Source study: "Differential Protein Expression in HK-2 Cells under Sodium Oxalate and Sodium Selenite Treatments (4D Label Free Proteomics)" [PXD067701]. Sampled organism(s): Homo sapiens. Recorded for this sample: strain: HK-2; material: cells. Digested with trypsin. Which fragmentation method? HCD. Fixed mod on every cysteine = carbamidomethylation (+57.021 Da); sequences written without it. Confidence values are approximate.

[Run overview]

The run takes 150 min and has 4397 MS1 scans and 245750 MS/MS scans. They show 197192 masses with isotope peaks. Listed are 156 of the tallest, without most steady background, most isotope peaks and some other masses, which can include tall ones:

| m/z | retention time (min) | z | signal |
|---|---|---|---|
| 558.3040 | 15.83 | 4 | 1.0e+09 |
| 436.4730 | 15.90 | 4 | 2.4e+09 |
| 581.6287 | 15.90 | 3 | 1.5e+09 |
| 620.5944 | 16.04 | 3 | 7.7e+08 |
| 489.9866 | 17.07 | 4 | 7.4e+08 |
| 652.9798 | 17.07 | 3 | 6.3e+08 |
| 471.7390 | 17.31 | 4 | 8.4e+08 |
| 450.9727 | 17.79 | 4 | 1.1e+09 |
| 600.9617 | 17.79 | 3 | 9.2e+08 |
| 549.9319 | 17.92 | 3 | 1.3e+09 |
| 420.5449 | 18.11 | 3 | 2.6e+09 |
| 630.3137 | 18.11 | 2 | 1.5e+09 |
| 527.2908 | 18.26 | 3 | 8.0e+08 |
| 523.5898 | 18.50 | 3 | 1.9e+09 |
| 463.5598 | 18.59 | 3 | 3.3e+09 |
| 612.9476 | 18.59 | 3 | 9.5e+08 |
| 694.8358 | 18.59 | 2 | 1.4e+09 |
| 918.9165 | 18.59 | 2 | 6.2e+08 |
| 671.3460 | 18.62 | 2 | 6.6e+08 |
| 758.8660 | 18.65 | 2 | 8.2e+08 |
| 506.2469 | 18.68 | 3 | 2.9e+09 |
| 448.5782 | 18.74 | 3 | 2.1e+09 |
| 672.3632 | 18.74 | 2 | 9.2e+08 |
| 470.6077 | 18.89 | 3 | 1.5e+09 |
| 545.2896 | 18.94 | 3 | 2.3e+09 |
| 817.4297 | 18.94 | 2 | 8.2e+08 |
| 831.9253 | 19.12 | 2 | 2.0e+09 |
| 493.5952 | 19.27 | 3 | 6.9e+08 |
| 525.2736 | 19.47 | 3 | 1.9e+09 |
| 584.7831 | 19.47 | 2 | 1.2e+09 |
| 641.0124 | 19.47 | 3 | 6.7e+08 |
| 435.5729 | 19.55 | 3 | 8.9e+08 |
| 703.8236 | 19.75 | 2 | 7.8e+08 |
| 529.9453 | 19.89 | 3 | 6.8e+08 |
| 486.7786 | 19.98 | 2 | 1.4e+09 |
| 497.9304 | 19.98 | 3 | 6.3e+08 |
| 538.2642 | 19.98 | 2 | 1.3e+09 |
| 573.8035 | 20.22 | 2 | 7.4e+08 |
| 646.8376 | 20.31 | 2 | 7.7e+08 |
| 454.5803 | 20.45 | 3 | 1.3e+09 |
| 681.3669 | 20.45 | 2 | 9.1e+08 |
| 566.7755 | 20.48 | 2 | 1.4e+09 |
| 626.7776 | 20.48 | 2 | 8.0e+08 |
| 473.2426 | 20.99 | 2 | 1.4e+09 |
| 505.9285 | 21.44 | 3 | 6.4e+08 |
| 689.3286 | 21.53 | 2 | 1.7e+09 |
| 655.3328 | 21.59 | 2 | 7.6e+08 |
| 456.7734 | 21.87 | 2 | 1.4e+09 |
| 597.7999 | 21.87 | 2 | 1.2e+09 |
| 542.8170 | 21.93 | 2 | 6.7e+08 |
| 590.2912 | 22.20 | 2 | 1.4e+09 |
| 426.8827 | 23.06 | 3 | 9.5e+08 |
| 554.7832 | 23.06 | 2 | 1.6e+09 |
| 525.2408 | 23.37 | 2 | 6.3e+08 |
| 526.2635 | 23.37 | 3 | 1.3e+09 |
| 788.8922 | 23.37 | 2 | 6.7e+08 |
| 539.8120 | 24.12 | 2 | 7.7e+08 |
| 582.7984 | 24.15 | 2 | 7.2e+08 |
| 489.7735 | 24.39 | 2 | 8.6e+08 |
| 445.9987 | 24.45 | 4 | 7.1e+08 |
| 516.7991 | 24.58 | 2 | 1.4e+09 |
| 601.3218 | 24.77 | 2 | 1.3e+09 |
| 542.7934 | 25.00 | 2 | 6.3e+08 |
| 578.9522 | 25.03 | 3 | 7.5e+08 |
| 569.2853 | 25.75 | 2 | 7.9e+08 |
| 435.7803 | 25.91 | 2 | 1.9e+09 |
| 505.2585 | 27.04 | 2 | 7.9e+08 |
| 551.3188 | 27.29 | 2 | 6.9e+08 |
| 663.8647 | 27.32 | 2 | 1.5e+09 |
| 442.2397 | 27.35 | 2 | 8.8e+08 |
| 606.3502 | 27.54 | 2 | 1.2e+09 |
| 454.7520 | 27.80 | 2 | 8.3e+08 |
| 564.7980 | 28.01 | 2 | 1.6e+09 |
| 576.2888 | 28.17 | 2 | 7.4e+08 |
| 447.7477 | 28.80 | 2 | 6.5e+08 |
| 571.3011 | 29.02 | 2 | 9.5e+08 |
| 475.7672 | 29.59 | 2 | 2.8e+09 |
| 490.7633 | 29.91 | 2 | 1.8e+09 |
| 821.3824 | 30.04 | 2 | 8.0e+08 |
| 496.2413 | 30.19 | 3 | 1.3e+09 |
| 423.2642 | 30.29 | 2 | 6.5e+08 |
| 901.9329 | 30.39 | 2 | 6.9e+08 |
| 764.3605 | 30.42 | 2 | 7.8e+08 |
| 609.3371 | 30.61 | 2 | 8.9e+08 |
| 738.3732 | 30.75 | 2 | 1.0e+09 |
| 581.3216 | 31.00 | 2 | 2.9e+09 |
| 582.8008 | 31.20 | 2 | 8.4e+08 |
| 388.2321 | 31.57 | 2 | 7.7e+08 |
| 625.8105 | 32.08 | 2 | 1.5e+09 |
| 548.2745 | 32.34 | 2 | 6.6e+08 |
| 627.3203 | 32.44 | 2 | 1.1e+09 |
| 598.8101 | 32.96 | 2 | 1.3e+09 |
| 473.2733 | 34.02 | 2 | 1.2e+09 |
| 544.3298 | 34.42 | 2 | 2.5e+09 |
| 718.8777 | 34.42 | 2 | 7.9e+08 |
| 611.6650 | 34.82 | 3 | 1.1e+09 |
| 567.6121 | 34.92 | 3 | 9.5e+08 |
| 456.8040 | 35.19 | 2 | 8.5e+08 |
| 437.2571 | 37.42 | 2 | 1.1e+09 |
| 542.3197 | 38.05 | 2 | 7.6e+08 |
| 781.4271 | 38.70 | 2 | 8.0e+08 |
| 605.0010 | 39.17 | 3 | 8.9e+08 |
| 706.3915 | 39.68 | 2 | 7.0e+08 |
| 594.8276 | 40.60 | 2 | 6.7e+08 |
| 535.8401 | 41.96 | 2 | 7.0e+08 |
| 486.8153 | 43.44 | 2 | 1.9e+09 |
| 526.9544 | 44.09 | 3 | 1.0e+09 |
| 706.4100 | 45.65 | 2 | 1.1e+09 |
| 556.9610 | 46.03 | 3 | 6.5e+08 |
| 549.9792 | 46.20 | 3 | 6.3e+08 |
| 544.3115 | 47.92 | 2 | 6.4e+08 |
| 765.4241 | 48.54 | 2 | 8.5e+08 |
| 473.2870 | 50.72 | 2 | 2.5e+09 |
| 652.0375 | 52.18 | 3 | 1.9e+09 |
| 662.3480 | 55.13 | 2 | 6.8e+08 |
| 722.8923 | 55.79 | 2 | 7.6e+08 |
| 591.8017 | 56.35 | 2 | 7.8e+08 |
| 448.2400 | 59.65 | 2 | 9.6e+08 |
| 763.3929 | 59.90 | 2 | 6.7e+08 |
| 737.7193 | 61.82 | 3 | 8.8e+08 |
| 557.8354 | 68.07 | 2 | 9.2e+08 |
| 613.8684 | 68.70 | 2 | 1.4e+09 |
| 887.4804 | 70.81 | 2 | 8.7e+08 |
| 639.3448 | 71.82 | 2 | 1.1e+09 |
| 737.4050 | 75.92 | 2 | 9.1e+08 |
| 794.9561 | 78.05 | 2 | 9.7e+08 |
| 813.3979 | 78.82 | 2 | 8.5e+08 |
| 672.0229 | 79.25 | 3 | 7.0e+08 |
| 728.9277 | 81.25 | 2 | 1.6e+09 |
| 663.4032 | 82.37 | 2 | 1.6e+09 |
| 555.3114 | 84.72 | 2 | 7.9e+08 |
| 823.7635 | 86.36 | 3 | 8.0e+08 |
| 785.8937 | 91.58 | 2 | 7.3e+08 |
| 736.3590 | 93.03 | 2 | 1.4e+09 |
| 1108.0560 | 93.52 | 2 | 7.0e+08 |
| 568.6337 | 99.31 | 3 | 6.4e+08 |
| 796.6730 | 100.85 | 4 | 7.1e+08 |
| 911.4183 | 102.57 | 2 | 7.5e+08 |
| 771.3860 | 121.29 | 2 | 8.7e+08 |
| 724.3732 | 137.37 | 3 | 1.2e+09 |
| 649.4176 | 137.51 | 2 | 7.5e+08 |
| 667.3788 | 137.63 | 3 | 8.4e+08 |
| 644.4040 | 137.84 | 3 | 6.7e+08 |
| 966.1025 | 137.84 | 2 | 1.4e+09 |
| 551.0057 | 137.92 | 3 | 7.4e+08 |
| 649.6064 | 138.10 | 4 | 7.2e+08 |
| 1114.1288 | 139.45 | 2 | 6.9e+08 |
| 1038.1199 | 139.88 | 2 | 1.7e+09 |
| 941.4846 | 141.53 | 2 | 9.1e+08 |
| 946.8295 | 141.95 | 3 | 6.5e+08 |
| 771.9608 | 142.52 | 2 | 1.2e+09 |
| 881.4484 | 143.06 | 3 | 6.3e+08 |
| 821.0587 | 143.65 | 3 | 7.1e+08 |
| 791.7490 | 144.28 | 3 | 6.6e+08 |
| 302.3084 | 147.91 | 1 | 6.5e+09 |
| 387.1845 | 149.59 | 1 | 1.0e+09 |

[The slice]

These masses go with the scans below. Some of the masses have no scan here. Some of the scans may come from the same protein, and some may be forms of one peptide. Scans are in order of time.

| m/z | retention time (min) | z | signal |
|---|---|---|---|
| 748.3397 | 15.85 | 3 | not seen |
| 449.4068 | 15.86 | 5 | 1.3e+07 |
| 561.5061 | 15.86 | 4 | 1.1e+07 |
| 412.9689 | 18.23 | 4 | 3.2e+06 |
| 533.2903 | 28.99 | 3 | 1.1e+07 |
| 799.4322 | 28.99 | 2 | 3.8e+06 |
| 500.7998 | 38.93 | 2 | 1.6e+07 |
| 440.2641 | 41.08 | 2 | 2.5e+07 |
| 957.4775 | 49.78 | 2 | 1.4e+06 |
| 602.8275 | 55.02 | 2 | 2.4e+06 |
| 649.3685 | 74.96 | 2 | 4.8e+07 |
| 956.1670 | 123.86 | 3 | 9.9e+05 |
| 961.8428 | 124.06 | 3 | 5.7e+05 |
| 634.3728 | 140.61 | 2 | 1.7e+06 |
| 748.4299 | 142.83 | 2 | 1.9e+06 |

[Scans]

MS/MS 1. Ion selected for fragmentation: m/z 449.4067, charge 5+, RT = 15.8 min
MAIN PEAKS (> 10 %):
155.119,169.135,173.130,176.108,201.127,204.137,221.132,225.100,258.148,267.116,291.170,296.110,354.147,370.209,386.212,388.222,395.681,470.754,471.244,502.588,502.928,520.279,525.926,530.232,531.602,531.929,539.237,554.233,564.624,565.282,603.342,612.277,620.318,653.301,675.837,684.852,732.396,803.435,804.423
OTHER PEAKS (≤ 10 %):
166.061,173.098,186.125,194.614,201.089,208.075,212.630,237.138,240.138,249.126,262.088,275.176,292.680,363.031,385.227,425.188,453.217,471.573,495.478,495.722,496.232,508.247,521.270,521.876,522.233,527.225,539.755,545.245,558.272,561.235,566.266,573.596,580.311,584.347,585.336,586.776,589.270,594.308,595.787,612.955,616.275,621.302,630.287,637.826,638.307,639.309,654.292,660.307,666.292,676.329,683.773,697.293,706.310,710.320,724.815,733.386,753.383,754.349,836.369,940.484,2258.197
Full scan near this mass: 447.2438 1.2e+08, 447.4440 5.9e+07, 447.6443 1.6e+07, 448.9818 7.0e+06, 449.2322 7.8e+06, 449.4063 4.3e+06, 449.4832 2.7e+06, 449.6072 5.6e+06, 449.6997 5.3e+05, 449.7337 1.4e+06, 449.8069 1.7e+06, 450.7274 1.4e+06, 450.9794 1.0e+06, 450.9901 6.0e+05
Assignments: y2 +GK at 204.14; y3 +S at 291.17; y4 +P at 388.22; y4++ at 194.61; y6 +PV at 584.35; y6++ at 292.68; y12++ at 594.31; y13++ +S at 637.83; y14+++ +H at 471.24; b2 +FT at 249.13; y2-H2O at 186.13; y4-H2O at 370.21; a2 at 221.13
Interpretation: FTCYMEHSGNHGTHPVPSGK
Match probability: 90%

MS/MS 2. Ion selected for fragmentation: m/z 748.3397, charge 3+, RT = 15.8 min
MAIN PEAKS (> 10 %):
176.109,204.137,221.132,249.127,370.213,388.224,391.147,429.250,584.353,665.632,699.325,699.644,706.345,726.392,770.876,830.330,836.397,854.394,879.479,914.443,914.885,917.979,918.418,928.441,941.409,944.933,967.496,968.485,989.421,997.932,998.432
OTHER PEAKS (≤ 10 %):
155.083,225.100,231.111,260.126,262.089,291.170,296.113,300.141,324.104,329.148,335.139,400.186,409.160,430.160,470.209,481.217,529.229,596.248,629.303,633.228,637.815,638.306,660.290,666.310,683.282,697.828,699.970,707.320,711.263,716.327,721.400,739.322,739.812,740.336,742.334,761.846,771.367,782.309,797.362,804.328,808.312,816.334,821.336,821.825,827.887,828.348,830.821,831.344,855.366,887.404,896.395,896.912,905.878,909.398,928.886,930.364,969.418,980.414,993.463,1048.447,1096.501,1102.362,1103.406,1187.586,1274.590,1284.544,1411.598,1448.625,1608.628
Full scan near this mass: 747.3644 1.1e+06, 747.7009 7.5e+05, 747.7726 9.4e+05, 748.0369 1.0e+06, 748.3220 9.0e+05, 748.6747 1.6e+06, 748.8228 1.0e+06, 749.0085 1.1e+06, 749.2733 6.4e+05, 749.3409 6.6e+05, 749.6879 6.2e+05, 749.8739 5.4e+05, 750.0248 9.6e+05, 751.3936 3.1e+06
Same neutral mass as scan 1, at another charge and at about the same time. The peaks in common include scan 1's b2, y2, y3, y4, y6 and y13++.
Assignments: y2 +GK at 204.14; y3 +S at 291.17; y4 +P at 388.22; y6 +PV at 584.35; y7 +H at 721.40; y9 +GT at 879.48; y12 +GNH at 1187.59; y13++ +S at 637.82; y14++ +H at 706.35; y15++ +E at 770.88; y16++ +M at 836.40; y18++ +CY at 997.93; y18+++ at 665.63; y19++ +T at 1048.45; b2 +FT at 249.13; b3 +C at 409.16; b12++ at 711.26; b14++ +TH at 830.33; y4-H2O at 370.21; y13-NH3++ at 629.30; y14-NH3++ at 697.83; y16-NH3++ at 827.89; y17-NH3++ at 909.40; y18-NH3++ at 989.42; b2-H2O at 231.11; b3-H2O at 391.15; b14-H2O++ at 821.34; b14-NH3++ at 821.83; a2 at 221.13; parent-H2O+++ at 742.33; y18++ isotope at 998.43
Interpretation: FTCYMEHSGNHGTHPVPSGK
Match probability: 99%

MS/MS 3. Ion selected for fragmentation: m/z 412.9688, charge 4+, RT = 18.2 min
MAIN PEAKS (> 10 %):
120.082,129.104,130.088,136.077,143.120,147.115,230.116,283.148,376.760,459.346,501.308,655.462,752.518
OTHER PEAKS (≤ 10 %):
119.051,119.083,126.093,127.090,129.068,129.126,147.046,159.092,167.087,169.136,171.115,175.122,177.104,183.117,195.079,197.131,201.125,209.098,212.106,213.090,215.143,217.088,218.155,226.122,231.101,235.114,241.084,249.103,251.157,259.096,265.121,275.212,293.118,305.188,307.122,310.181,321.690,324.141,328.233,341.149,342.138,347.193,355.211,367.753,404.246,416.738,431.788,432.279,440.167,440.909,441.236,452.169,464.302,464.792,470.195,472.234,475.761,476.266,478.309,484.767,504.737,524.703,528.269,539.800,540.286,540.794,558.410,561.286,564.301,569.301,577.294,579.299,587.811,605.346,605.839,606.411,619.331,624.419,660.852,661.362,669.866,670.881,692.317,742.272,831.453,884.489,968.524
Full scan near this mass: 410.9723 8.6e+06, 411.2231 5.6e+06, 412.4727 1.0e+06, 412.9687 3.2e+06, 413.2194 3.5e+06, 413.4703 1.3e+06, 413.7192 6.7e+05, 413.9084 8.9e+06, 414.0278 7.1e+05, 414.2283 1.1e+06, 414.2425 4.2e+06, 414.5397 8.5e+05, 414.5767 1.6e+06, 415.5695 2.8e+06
Assignments: y1 +K at 147.12; y3 +GT at 305.19; y5 +PV at 501.31; y5++ at 251.16; y8 +SDK at 831.45; y9 +H at 968.52; y9++ at 484.77; y11++ +LQ at 605.35; y12++ +E at 669.87; y1-H2O at 129.10; y1-NH3 at 130.09; y9-H2O++ at 475.76; y10-NH3++ at 540.29; y12-H2O++ at 660.85; a2 at 283.15; Imm-F at 120.08; Imm-Y at 136.08
Interpretation: FYELQHSDKPVGTK
Match probability: 70%

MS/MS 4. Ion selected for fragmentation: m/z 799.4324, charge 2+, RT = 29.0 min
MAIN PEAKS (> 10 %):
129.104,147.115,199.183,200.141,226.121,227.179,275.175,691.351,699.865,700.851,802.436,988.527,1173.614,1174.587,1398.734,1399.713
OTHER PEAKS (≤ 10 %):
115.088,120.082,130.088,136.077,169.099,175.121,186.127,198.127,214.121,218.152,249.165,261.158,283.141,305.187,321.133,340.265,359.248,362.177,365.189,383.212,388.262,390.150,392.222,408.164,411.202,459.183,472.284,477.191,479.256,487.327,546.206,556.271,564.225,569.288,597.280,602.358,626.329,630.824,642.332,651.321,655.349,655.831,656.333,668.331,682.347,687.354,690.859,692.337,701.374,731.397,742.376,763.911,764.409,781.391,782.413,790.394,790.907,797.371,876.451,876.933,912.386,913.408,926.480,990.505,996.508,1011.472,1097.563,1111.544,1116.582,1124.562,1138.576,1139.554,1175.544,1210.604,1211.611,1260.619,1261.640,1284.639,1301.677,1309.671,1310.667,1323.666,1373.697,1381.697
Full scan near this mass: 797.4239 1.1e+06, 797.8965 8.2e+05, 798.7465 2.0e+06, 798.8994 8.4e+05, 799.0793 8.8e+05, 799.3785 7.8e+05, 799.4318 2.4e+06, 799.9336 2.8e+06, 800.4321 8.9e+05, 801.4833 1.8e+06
Assignments: y1 +K at 147.12; y2 +A at 218.15; y3 +G at 275.18; y4 +L at 388.26; y5 +V at 487.33; y6 +N[+0.9840] at 602.36; y7 +E at 731.40; y8 +A at 802.44; y9 +W at 988.53; y10 +Q at 1116.58; y11 +G at 1173.61; y12 +Q at 1301.68; y12++ at 651.32; y13 +P at 1398.73; y13++ at 699.87; y14++ +K at 763.91; b2 +AK at 200.14; b9 at 996.51; b10 +N[+0.9840] at 1111.54; b10++ at 556.27; b11 +V at 1210.60; b12 +L at 1323.67; b13++ +G at 690.86; y1-H2O at 129.10; y1-NH3 at 130.09; y12-NH3 at 1284.64; y12-H2O++ at 642.33; y13-NH3 at 1381.70; y13-NH3++ at 691.35; b11-NH3++ at 597.28; b13-NH3++ at 682.35; parent-NH3++ at 790.91; internal-PQGQ at 411.20; y14++ isotope at 764.41; b11 isotope at 1211.61
Interpretation: AKPQGQWAEN[+0.9840]VLGAK
Match probability: 99%

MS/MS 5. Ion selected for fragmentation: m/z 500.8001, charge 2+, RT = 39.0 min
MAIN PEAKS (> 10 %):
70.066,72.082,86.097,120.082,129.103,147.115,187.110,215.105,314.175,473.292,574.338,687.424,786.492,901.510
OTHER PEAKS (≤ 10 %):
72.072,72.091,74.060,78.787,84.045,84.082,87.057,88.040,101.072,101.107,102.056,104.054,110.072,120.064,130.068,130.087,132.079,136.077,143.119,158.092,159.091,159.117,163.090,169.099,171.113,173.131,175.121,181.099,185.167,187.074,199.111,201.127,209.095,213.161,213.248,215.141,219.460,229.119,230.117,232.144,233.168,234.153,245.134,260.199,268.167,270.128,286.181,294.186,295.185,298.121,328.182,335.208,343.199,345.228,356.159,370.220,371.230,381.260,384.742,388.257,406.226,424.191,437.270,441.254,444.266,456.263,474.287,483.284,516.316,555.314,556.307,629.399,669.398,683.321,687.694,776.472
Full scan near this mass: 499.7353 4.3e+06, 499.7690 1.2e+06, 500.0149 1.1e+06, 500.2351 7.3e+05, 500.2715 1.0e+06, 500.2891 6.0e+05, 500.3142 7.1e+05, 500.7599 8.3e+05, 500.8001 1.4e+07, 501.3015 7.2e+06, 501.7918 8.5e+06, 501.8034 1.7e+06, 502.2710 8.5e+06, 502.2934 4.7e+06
Assignments: y1 +R at 175.12; y2 +G at 232.14; y3 +I at 345.23; y4 +Q at 473.29; y5 +T at 574.34; y6 +L at 687.42; y7 +V at 786.49; b2 +VD at 215.11; b3 +V at 314.18; y1-NH3 at 158.09; y4-NH3 at 456.26; y6-H2O++ at 335.21; y7-H2O++ at 384.74; a2 at 187.11; a3 at 286.18; internal-IG-CO at 143.12; internal-IG at 171.11; internal-VL-CO at 185.17; internal-VL at 213.16; internal-LT at 215.14; internal-TQ at 230.12; internal-LTQ at 343.20; Imm-V at 72.08; Imm-T at 74.06; Imm-Q-NH3 at 84.05; Imm-L/I at 86.10; Imm-D at 88.04; Imm-Q at 101.07
Interpretation: VDVLTQIGR
Match probability: 99%

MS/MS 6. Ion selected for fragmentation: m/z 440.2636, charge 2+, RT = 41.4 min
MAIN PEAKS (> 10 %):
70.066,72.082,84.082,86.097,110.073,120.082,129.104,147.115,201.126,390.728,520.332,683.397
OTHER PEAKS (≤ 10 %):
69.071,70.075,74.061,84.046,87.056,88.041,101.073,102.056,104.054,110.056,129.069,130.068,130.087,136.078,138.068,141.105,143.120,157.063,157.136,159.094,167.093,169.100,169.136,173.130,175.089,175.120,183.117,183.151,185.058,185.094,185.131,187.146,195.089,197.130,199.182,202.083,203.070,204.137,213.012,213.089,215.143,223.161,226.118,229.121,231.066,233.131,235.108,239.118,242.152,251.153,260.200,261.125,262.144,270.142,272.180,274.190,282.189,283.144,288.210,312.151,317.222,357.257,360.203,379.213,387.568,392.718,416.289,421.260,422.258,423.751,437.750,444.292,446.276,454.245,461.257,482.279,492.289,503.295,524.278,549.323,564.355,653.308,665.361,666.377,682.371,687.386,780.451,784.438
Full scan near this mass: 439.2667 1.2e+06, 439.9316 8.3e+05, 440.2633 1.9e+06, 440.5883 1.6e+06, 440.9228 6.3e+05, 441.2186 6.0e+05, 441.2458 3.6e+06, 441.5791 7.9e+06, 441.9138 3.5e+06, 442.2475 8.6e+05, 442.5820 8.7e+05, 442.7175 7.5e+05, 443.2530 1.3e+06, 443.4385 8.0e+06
Assignments: y1 +R at 175.12; y2 +V at 274.19; y3 +F at 421.26; y4 +V at 520.33; y5 +Y at 683.40; y6 +P at 780.45; y6++ at 390.73; b2 +VP at 197.13; b3 +Y at 360.20; y4-NH3 at 503.30; y5-NH3 at 666.38; b6-H2O at 687.39; a2 at 169.14; Imm-P at 70.07; Imm-V at 72.08; Imm-F at 120.08; Imm-Y at 136.08
Interpretation: VPYVFVR
Match probability: 99%

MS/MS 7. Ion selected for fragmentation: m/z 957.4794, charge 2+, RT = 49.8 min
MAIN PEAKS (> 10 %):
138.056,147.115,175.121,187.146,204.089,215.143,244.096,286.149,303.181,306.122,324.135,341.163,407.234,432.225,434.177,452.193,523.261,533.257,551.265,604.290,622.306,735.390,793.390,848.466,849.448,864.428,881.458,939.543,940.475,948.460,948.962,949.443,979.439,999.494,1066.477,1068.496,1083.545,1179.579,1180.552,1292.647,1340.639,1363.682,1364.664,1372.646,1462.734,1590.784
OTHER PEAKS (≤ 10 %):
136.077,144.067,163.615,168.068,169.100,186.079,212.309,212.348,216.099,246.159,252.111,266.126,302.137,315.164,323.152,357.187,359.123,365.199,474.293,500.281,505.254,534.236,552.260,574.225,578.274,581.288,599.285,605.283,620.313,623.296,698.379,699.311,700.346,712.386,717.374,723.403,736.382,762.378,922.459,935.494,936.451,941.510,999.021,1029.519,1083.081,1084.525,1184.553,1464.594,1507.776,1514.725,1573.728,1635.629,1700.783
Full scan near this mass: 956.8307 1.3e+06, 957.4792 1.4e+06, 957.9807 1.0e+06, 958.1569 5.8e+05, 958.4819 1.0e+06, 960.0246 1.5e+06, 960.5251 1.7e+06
Assignments: y1 +R at 175.12; y2 +Q at 303.18; y3 +E at 432.23; y6 +MMV at 793.39; y8 +GE at 979.44; y9 +S at 1066.48; y10 +L at 1179.58; y11 +L at 1292.65; y12 +A at 1363.68; y13 +V at 1462.73; y14 +Q at 1590.78; y15++ +H at 864.43; b3 +EGH at 324.14; b4 +Q at 452.19; b5 +V at 551.27; b6 +A at 622.31; b7 +L at 735.39; b8 +L at 848.47; b9 +S at 935.49; y2-NH3 at 286.15; y10-H2O++ at 581.29; b3-H2O at 306.12; b4-H2O at 434.18; b5-H2O at 533.26; b5-NH3 at 534.24; b6-H2O at 604.29; b6-NH3 at 605.28; b7-H2O at 717.37; parent-H2O++ at 948.46; parent-NH3++ at 948.96; internal-HQ at 266.13; internal-GHQ at 323.15; internal-HQV at 365.20
Interpretation: EGHQVALLSGEMMVEQR
Match probability: 99%

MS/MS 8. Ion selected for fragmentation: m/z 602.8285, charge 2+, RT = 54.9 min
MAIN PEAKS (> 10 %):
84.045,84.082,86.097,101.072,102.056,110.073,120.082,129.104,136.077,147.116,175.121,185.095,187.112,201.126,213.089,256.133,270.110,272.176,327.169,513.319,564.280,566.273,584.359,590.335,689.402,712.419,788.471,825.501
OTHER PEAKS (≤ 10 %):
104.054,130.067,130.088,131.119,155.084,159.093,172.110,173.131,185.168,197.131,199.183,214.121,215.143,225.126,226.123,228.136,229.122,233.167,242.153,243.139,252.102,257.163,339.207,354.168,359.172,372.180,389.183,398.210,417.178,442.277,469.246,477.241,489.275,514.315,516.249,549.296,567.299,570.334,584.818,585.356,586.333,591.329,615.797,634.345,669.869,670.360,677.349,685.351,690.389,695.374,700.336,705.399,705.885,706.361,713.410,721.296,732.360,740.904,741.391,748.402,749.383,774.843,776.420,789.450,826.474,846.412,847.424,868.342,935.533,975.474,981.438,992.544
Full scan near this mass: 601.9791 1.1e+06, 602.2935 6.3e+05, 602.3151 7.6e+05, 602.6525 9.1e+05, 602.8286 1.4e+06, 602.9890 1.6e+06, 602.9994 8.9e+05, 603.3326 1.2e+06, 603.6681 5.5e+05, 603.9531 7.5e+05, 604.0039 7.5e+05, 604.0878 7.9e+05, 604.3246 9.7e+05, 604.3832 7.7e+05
Assignments: y1 +R at 175.12; y4 +LSN at 489.28; y5 +T at 590.34; y6 +V at 689.40; y7 +V at 788.47; y8 +F at 935.53; y9 +G at 992.54; b2 +DP at 213.09; b3 +G at 270.11; b4 +F at 417.18; b5 +V at 516.25; y3-NH3 at 359.17; b3-H2O at 252.10; a2 at 185.10; a4 at 389.18; Imm-L/I at 86.10; Imm-F at 120.08
Interpretation: DPGFVVTLSNR
Match probability: 99%

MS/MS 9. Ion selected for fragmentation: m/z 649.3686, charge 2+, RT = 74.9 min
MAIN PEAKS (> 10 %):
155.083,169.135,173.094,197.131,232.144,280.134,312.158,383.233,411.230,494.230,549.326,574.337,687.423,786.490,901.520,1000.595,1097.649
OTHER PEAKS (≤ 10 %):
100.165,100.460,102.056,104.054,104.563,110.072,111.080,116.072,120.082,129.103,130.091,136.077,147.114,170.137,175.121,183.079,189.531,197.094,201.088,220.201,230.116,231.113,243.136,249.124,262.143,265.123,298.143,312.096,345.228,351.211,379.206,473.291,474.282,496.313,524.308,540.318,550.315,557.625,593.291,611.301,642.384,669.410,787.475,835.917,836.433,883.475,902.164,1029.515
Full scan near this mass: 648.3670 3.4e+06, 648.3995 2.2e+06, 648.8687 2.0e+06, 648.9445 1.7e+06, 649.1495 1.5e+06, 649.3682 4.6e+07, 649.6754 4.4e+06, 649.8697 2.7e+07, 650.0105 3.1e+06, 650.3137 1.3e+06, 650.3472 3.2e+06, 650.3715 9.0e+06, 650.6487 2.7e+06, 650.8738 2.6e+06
Relative to scan 5, the neutral mass is about 297.14 Da heavier. Recurring here: that scan's y1, y2, y3, y4, y5, y6 and y7.
Assignments: y1 +R at 175.12; y2 +G at 232.14; y3 +I at 345.23; y4 +Q at 473.29; y5 +T at 574.34; y6 +L at 687.42; y7 +V at 786.49; y8 +D at 901.52; y9 +V at 1000.60; y10 +P at 1097.65; y10++ at 549.33; b2 +EA at 201.09; b3 +P at 298.14; y6-H2O at 669.41; y10-H2O++ at 540.32; b2-H2O at 183.08; b3-H2O at 280.13; b4-H2O at 379.21; b5-H2O at 494.23; a1 at 102.06; a2 at 173.09; internal-PV-CO at 169.14; internal-PV at 197.13; internal-TQ at 230.12; internal-PVD at 312.16; internal-PVDV at 411.23; internal-PV-CO isotope at 170.14
Interpretation: EAPVDVLTQIGR
Match probability: 99%

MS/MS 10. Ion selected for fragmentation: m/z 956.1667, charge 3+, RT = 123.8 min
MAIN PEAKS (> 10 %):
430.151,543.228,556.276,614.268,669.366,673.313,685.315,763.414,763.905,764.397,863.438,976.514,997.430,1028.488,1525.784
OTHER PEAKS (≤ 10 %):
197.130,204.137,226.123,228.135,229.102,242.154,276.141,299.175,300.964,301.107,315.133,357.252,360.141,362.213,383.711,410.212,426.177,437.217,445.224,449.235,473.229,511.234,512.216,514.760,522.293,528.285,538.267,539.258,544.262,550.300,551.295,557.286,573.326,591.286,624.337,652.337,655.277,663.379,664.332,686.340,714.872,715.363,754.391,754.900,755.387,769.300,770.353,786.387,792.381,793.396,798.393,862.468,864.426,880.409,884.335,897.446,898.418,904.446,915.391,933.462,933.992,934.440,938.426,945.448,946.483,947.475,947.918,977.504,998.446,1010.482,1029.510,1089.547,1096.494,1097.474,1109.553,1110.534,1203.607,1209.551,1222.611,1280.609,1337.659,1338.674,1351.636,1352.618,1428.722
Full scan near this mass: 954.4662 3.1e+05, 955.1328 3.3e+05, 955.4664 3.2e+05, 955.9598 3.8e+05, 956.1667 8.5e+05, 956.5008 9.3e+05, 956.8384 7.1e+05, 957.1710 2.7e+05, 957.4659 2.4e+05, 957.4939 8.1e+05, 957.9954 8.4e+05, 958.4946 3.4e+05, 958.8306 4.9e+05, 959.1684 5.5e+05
Assignments: y2 +GK at 204.14; y4 +GT at 362.21; y5 +S at 449.24; y7 +SQ at 664.33; y8 +Q at 792.38; y9 +A at 863.44; y10 +I at 976.51; y14 at 1428.72; y14++ at 714.87; y15 +P at 1525.78; y15++ at 763.41; b2 +IQ at 242.15; b5 +ENA at 556.28; b6 +L at 669.37; b8 +PM at 897.45; b9 +M at 1028.49; y15-H2O++ at 754.39; y15-NH3++ at 754.90; b5-H2O at 538.27; b5-NH3 at 539.26; b6-NH3 at 652.34; b8-NH3 at 880.41; b9-H2O at 1010.48; a5 at 528.29; internal-NAL at 299.18; internal-ENA at 315.13; internal-PMM at 360.14; internal-PPQN at 437.22; internal-LPMM at 473.23; internal-PMMLA at 544.26; internal-PPQNL at 550.30; internal-PMMLAE at 673.31
Interpretation: IQENALPMMLAEPPQNLIAQSQSGTGK
Match probability: 99%

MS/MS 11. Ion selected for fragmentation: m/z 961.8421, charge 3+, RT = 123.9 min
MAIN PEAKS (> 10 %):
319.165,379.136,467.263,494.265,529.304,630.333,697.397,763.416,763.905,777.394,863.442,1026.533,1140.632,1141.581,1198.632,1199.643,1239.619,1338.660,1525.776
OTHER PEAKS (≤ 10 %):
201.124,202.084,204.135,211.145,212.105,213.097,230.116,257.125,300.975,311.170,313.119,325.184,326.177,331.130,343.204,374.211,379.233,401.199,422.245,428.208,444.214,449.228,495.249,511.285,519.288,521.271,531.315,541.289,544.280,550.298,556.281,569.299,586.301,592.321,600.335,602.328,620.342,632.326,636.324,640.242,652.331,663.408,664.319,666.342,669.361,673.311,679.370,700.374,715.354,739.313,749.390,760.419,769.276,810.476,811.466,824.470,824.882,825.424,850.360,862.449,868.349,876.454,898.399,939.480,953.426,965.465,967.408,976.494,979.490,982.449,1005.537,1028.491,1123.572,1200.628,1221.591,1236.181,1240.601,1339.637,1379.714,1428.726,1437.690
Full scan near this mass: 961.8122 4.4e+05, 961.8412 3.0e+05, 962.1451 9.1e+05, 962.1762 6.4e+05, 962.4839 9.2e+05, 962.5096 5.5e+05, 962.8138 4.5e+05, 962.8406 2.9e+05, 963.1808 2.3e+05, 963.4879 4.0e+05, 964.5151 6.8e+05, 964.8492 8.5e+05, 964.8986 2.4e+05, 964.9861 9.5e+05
Assignments: nothing assigned
Interpretation: unknown

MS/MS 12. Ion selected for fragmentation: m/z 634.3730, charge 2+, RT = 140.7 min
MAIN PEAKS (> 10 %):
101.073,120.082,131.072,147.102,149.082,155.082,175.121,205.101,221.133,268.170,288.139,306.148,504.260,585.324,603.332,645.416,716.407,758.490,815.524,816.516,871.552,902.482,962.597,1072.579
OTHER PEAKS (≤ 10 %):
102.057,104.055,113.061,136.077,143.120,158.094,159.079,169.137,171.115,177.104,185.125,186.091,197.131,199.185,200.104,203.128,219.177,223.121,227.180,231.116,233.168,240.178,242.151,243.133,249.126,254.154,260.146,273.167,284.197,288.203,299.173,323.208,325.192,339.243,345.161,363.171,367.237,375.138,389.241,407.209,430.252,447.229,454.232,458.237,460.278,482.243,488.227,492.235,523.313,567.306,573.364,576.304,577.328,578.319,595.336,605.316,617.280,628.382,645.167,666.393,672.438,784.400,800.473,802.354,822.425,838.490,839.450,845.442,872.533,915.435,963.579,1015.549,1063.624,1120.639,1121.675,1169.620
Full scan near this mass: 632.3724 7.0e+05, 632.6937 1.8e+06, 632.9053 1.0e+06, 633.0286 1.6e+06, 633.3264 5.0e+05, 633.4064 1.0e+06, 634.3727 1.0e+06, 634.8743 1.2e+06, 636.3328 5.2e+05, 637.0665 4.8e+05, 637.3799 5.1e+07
Assignments: y1 +R at 175.12; y2 +L at 288.20; y5 +PFL at 645.42; y5++ at 323.21; y6 +I at 758.49; y7 +G at 815.52; y8 +F at 962.60; y9 +T at 1063.62; y10 +G at 1120.64; b2 +FG at 205.10; b3 +T at 306.15; y1-NH3 at 158.09; y5-NH3 at 628.38; y9-H2O++ at 523.31; b3-H2O at 288.14; b5-H2O at 492.24; b6-H2O at 605.32; a2 at 177.10; internal-GIP at 268.17; internal-GTFG at 363.17; Imm-F at 120.08
Interpretation: FGTFGIPFLLR
Match probability: 99%

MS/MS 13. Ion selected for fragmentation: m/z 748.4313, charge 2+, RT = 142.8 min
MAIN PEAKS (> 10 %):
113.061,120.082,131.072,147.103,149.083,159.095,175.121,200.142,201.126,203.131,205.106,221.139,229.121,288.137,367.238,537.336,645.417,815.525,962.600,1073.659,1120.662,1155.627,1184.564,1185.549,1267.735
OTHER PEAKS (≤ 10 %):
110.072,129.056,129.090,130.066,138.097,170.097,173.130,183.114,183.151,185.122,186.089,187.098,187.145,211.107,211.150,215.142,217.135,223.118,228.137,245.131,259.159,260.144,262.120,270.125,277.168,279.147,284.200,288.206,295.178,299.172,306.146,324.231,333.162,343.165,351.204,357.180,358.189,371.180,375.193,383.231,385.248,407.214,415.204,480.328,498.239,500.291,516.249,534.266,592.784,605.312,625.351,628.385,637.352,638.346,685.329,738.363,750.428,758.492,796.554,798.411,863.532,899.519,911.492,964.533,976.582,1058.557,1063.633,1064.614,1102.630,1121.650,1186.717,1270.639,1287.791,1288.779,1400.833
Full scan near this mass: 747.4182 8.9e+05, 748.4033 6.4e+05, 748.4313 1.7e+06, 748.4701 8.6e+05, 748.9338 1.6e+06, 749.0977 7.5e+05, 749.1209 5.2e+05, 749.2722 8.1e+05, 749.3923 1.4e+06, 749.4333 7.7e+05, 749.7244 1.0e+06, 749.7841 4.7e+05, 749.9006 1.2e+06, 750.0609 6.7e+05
Against scan 12, this peptide measures about 228.12 Da heavier. Shared peaks include scan 12's y1, y2, y5, y6, y7, y8, y9 and y10. Moved by the same mass: that scan's b3 to 534.27 (b5 here).
Assignments: y1 +R at 175.12; y2 +L at 288.21; y5 +PFL at 645.42; y6 +I at 758.49; y7 +G at 815.53; y8 +F at 962.60; y9 +T at 1063.63; y10 +G at 1120.66; y11 +F at 1267.74; b2 +EV at 229.12; b5 +FGT at 534.27; b7 +FG at 738.36; y5-NH3 at 628.39; b2-H2O at 211.11; b4-H2O at 415.20; b5-H2O at 516.25; a2 at 201.13; internal-FGT at 306.15; Imm-F at 120.08
Interpretation: EVFGTFGIPFLLR
Match probability: 99%
Probable second peptide in the scan: WTTTALGLLTIPIIIHPIDR, 3+, precursor 748.79. Ions: b2 at 288.14; y4 at 500.29; y5 at 637.35; y9 at 1073.66; y11 at 1287.79

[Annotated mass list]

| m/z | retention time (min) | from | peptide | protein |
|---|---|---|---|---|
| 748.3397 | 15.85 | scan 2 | FTCYMEHSGNHGTHPVPSGK | MICB |
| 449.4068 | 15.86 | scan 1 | FTCYMEHSGNHGTHPVPSGK | MICB |
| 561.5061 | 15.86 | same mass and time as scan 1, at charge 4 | FTCYMEHSGNHGTHPVPSGK | MICB |
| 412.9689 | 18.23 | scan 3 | FYELQHSDKPVGTK (uncertain) | USP7, if the peptide is right |
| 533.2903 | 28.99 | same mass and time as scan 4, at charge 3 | AKPQGQWAEN[+0.9840]VLGAK | MICB |
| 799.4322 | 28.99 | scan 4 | AKPQGQWAEN[+0.9840]VLGAK | MICB |
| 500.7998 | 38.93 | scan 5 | VDVLTQIGR | TMEM109 |
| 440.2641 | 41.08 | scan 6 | VPYVFVR | SNU13 |
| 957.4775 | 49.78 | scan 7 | EGHQVALLSGEMMVEQR | DDX19A (or a close relative) |
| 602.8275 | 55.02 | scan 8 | DPGFVVTLSNR | USP7 |
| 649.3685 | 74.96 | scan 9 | EAPVDVLTQIGR | TMEM109 |
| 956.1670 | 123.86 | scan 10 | IQENALPMMLAEPPQNLIAQSQSGTGK | DDX19A |
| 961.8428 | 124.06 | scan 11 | unlabelled | - |
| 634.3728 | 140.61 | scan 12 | FGTFGIPFLLR | USP7 |
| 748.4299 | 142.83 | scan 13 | EVFGTFGIPFLLR | USP7 |

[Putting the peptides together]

- Scans 1, 2 and 4: 2 peptides of MHC class I polypeptide-related sequence B (MICB, Q29980). These scans cover residues 66-80 and 280-299 of its 383 residues.
- Scans 5 and 9: 2 peptides of Voltage-gated monoatomic cation channel TMEM109 (TMEM109, Q9BVC6). These scans cover residues 48-59 of its 243 residues.
- Scans 7 and 10: 2 peptides of ATP-dependent RNA helicase DDX19A (DDX19A, Q9NUU7). These scans cover residues 117-143 and 355-371 of its 478 residues. 1 of the peptides could also come from a close relative.
- Scans 8, 12 and 13: 3 peptides of Ubiquitin carboxyl-terminal hydrolase 7 (USP7, Q93009). These scans cover residues 806-816 and 998-1010 of its 1102 residues. Scan 3 may belong here too.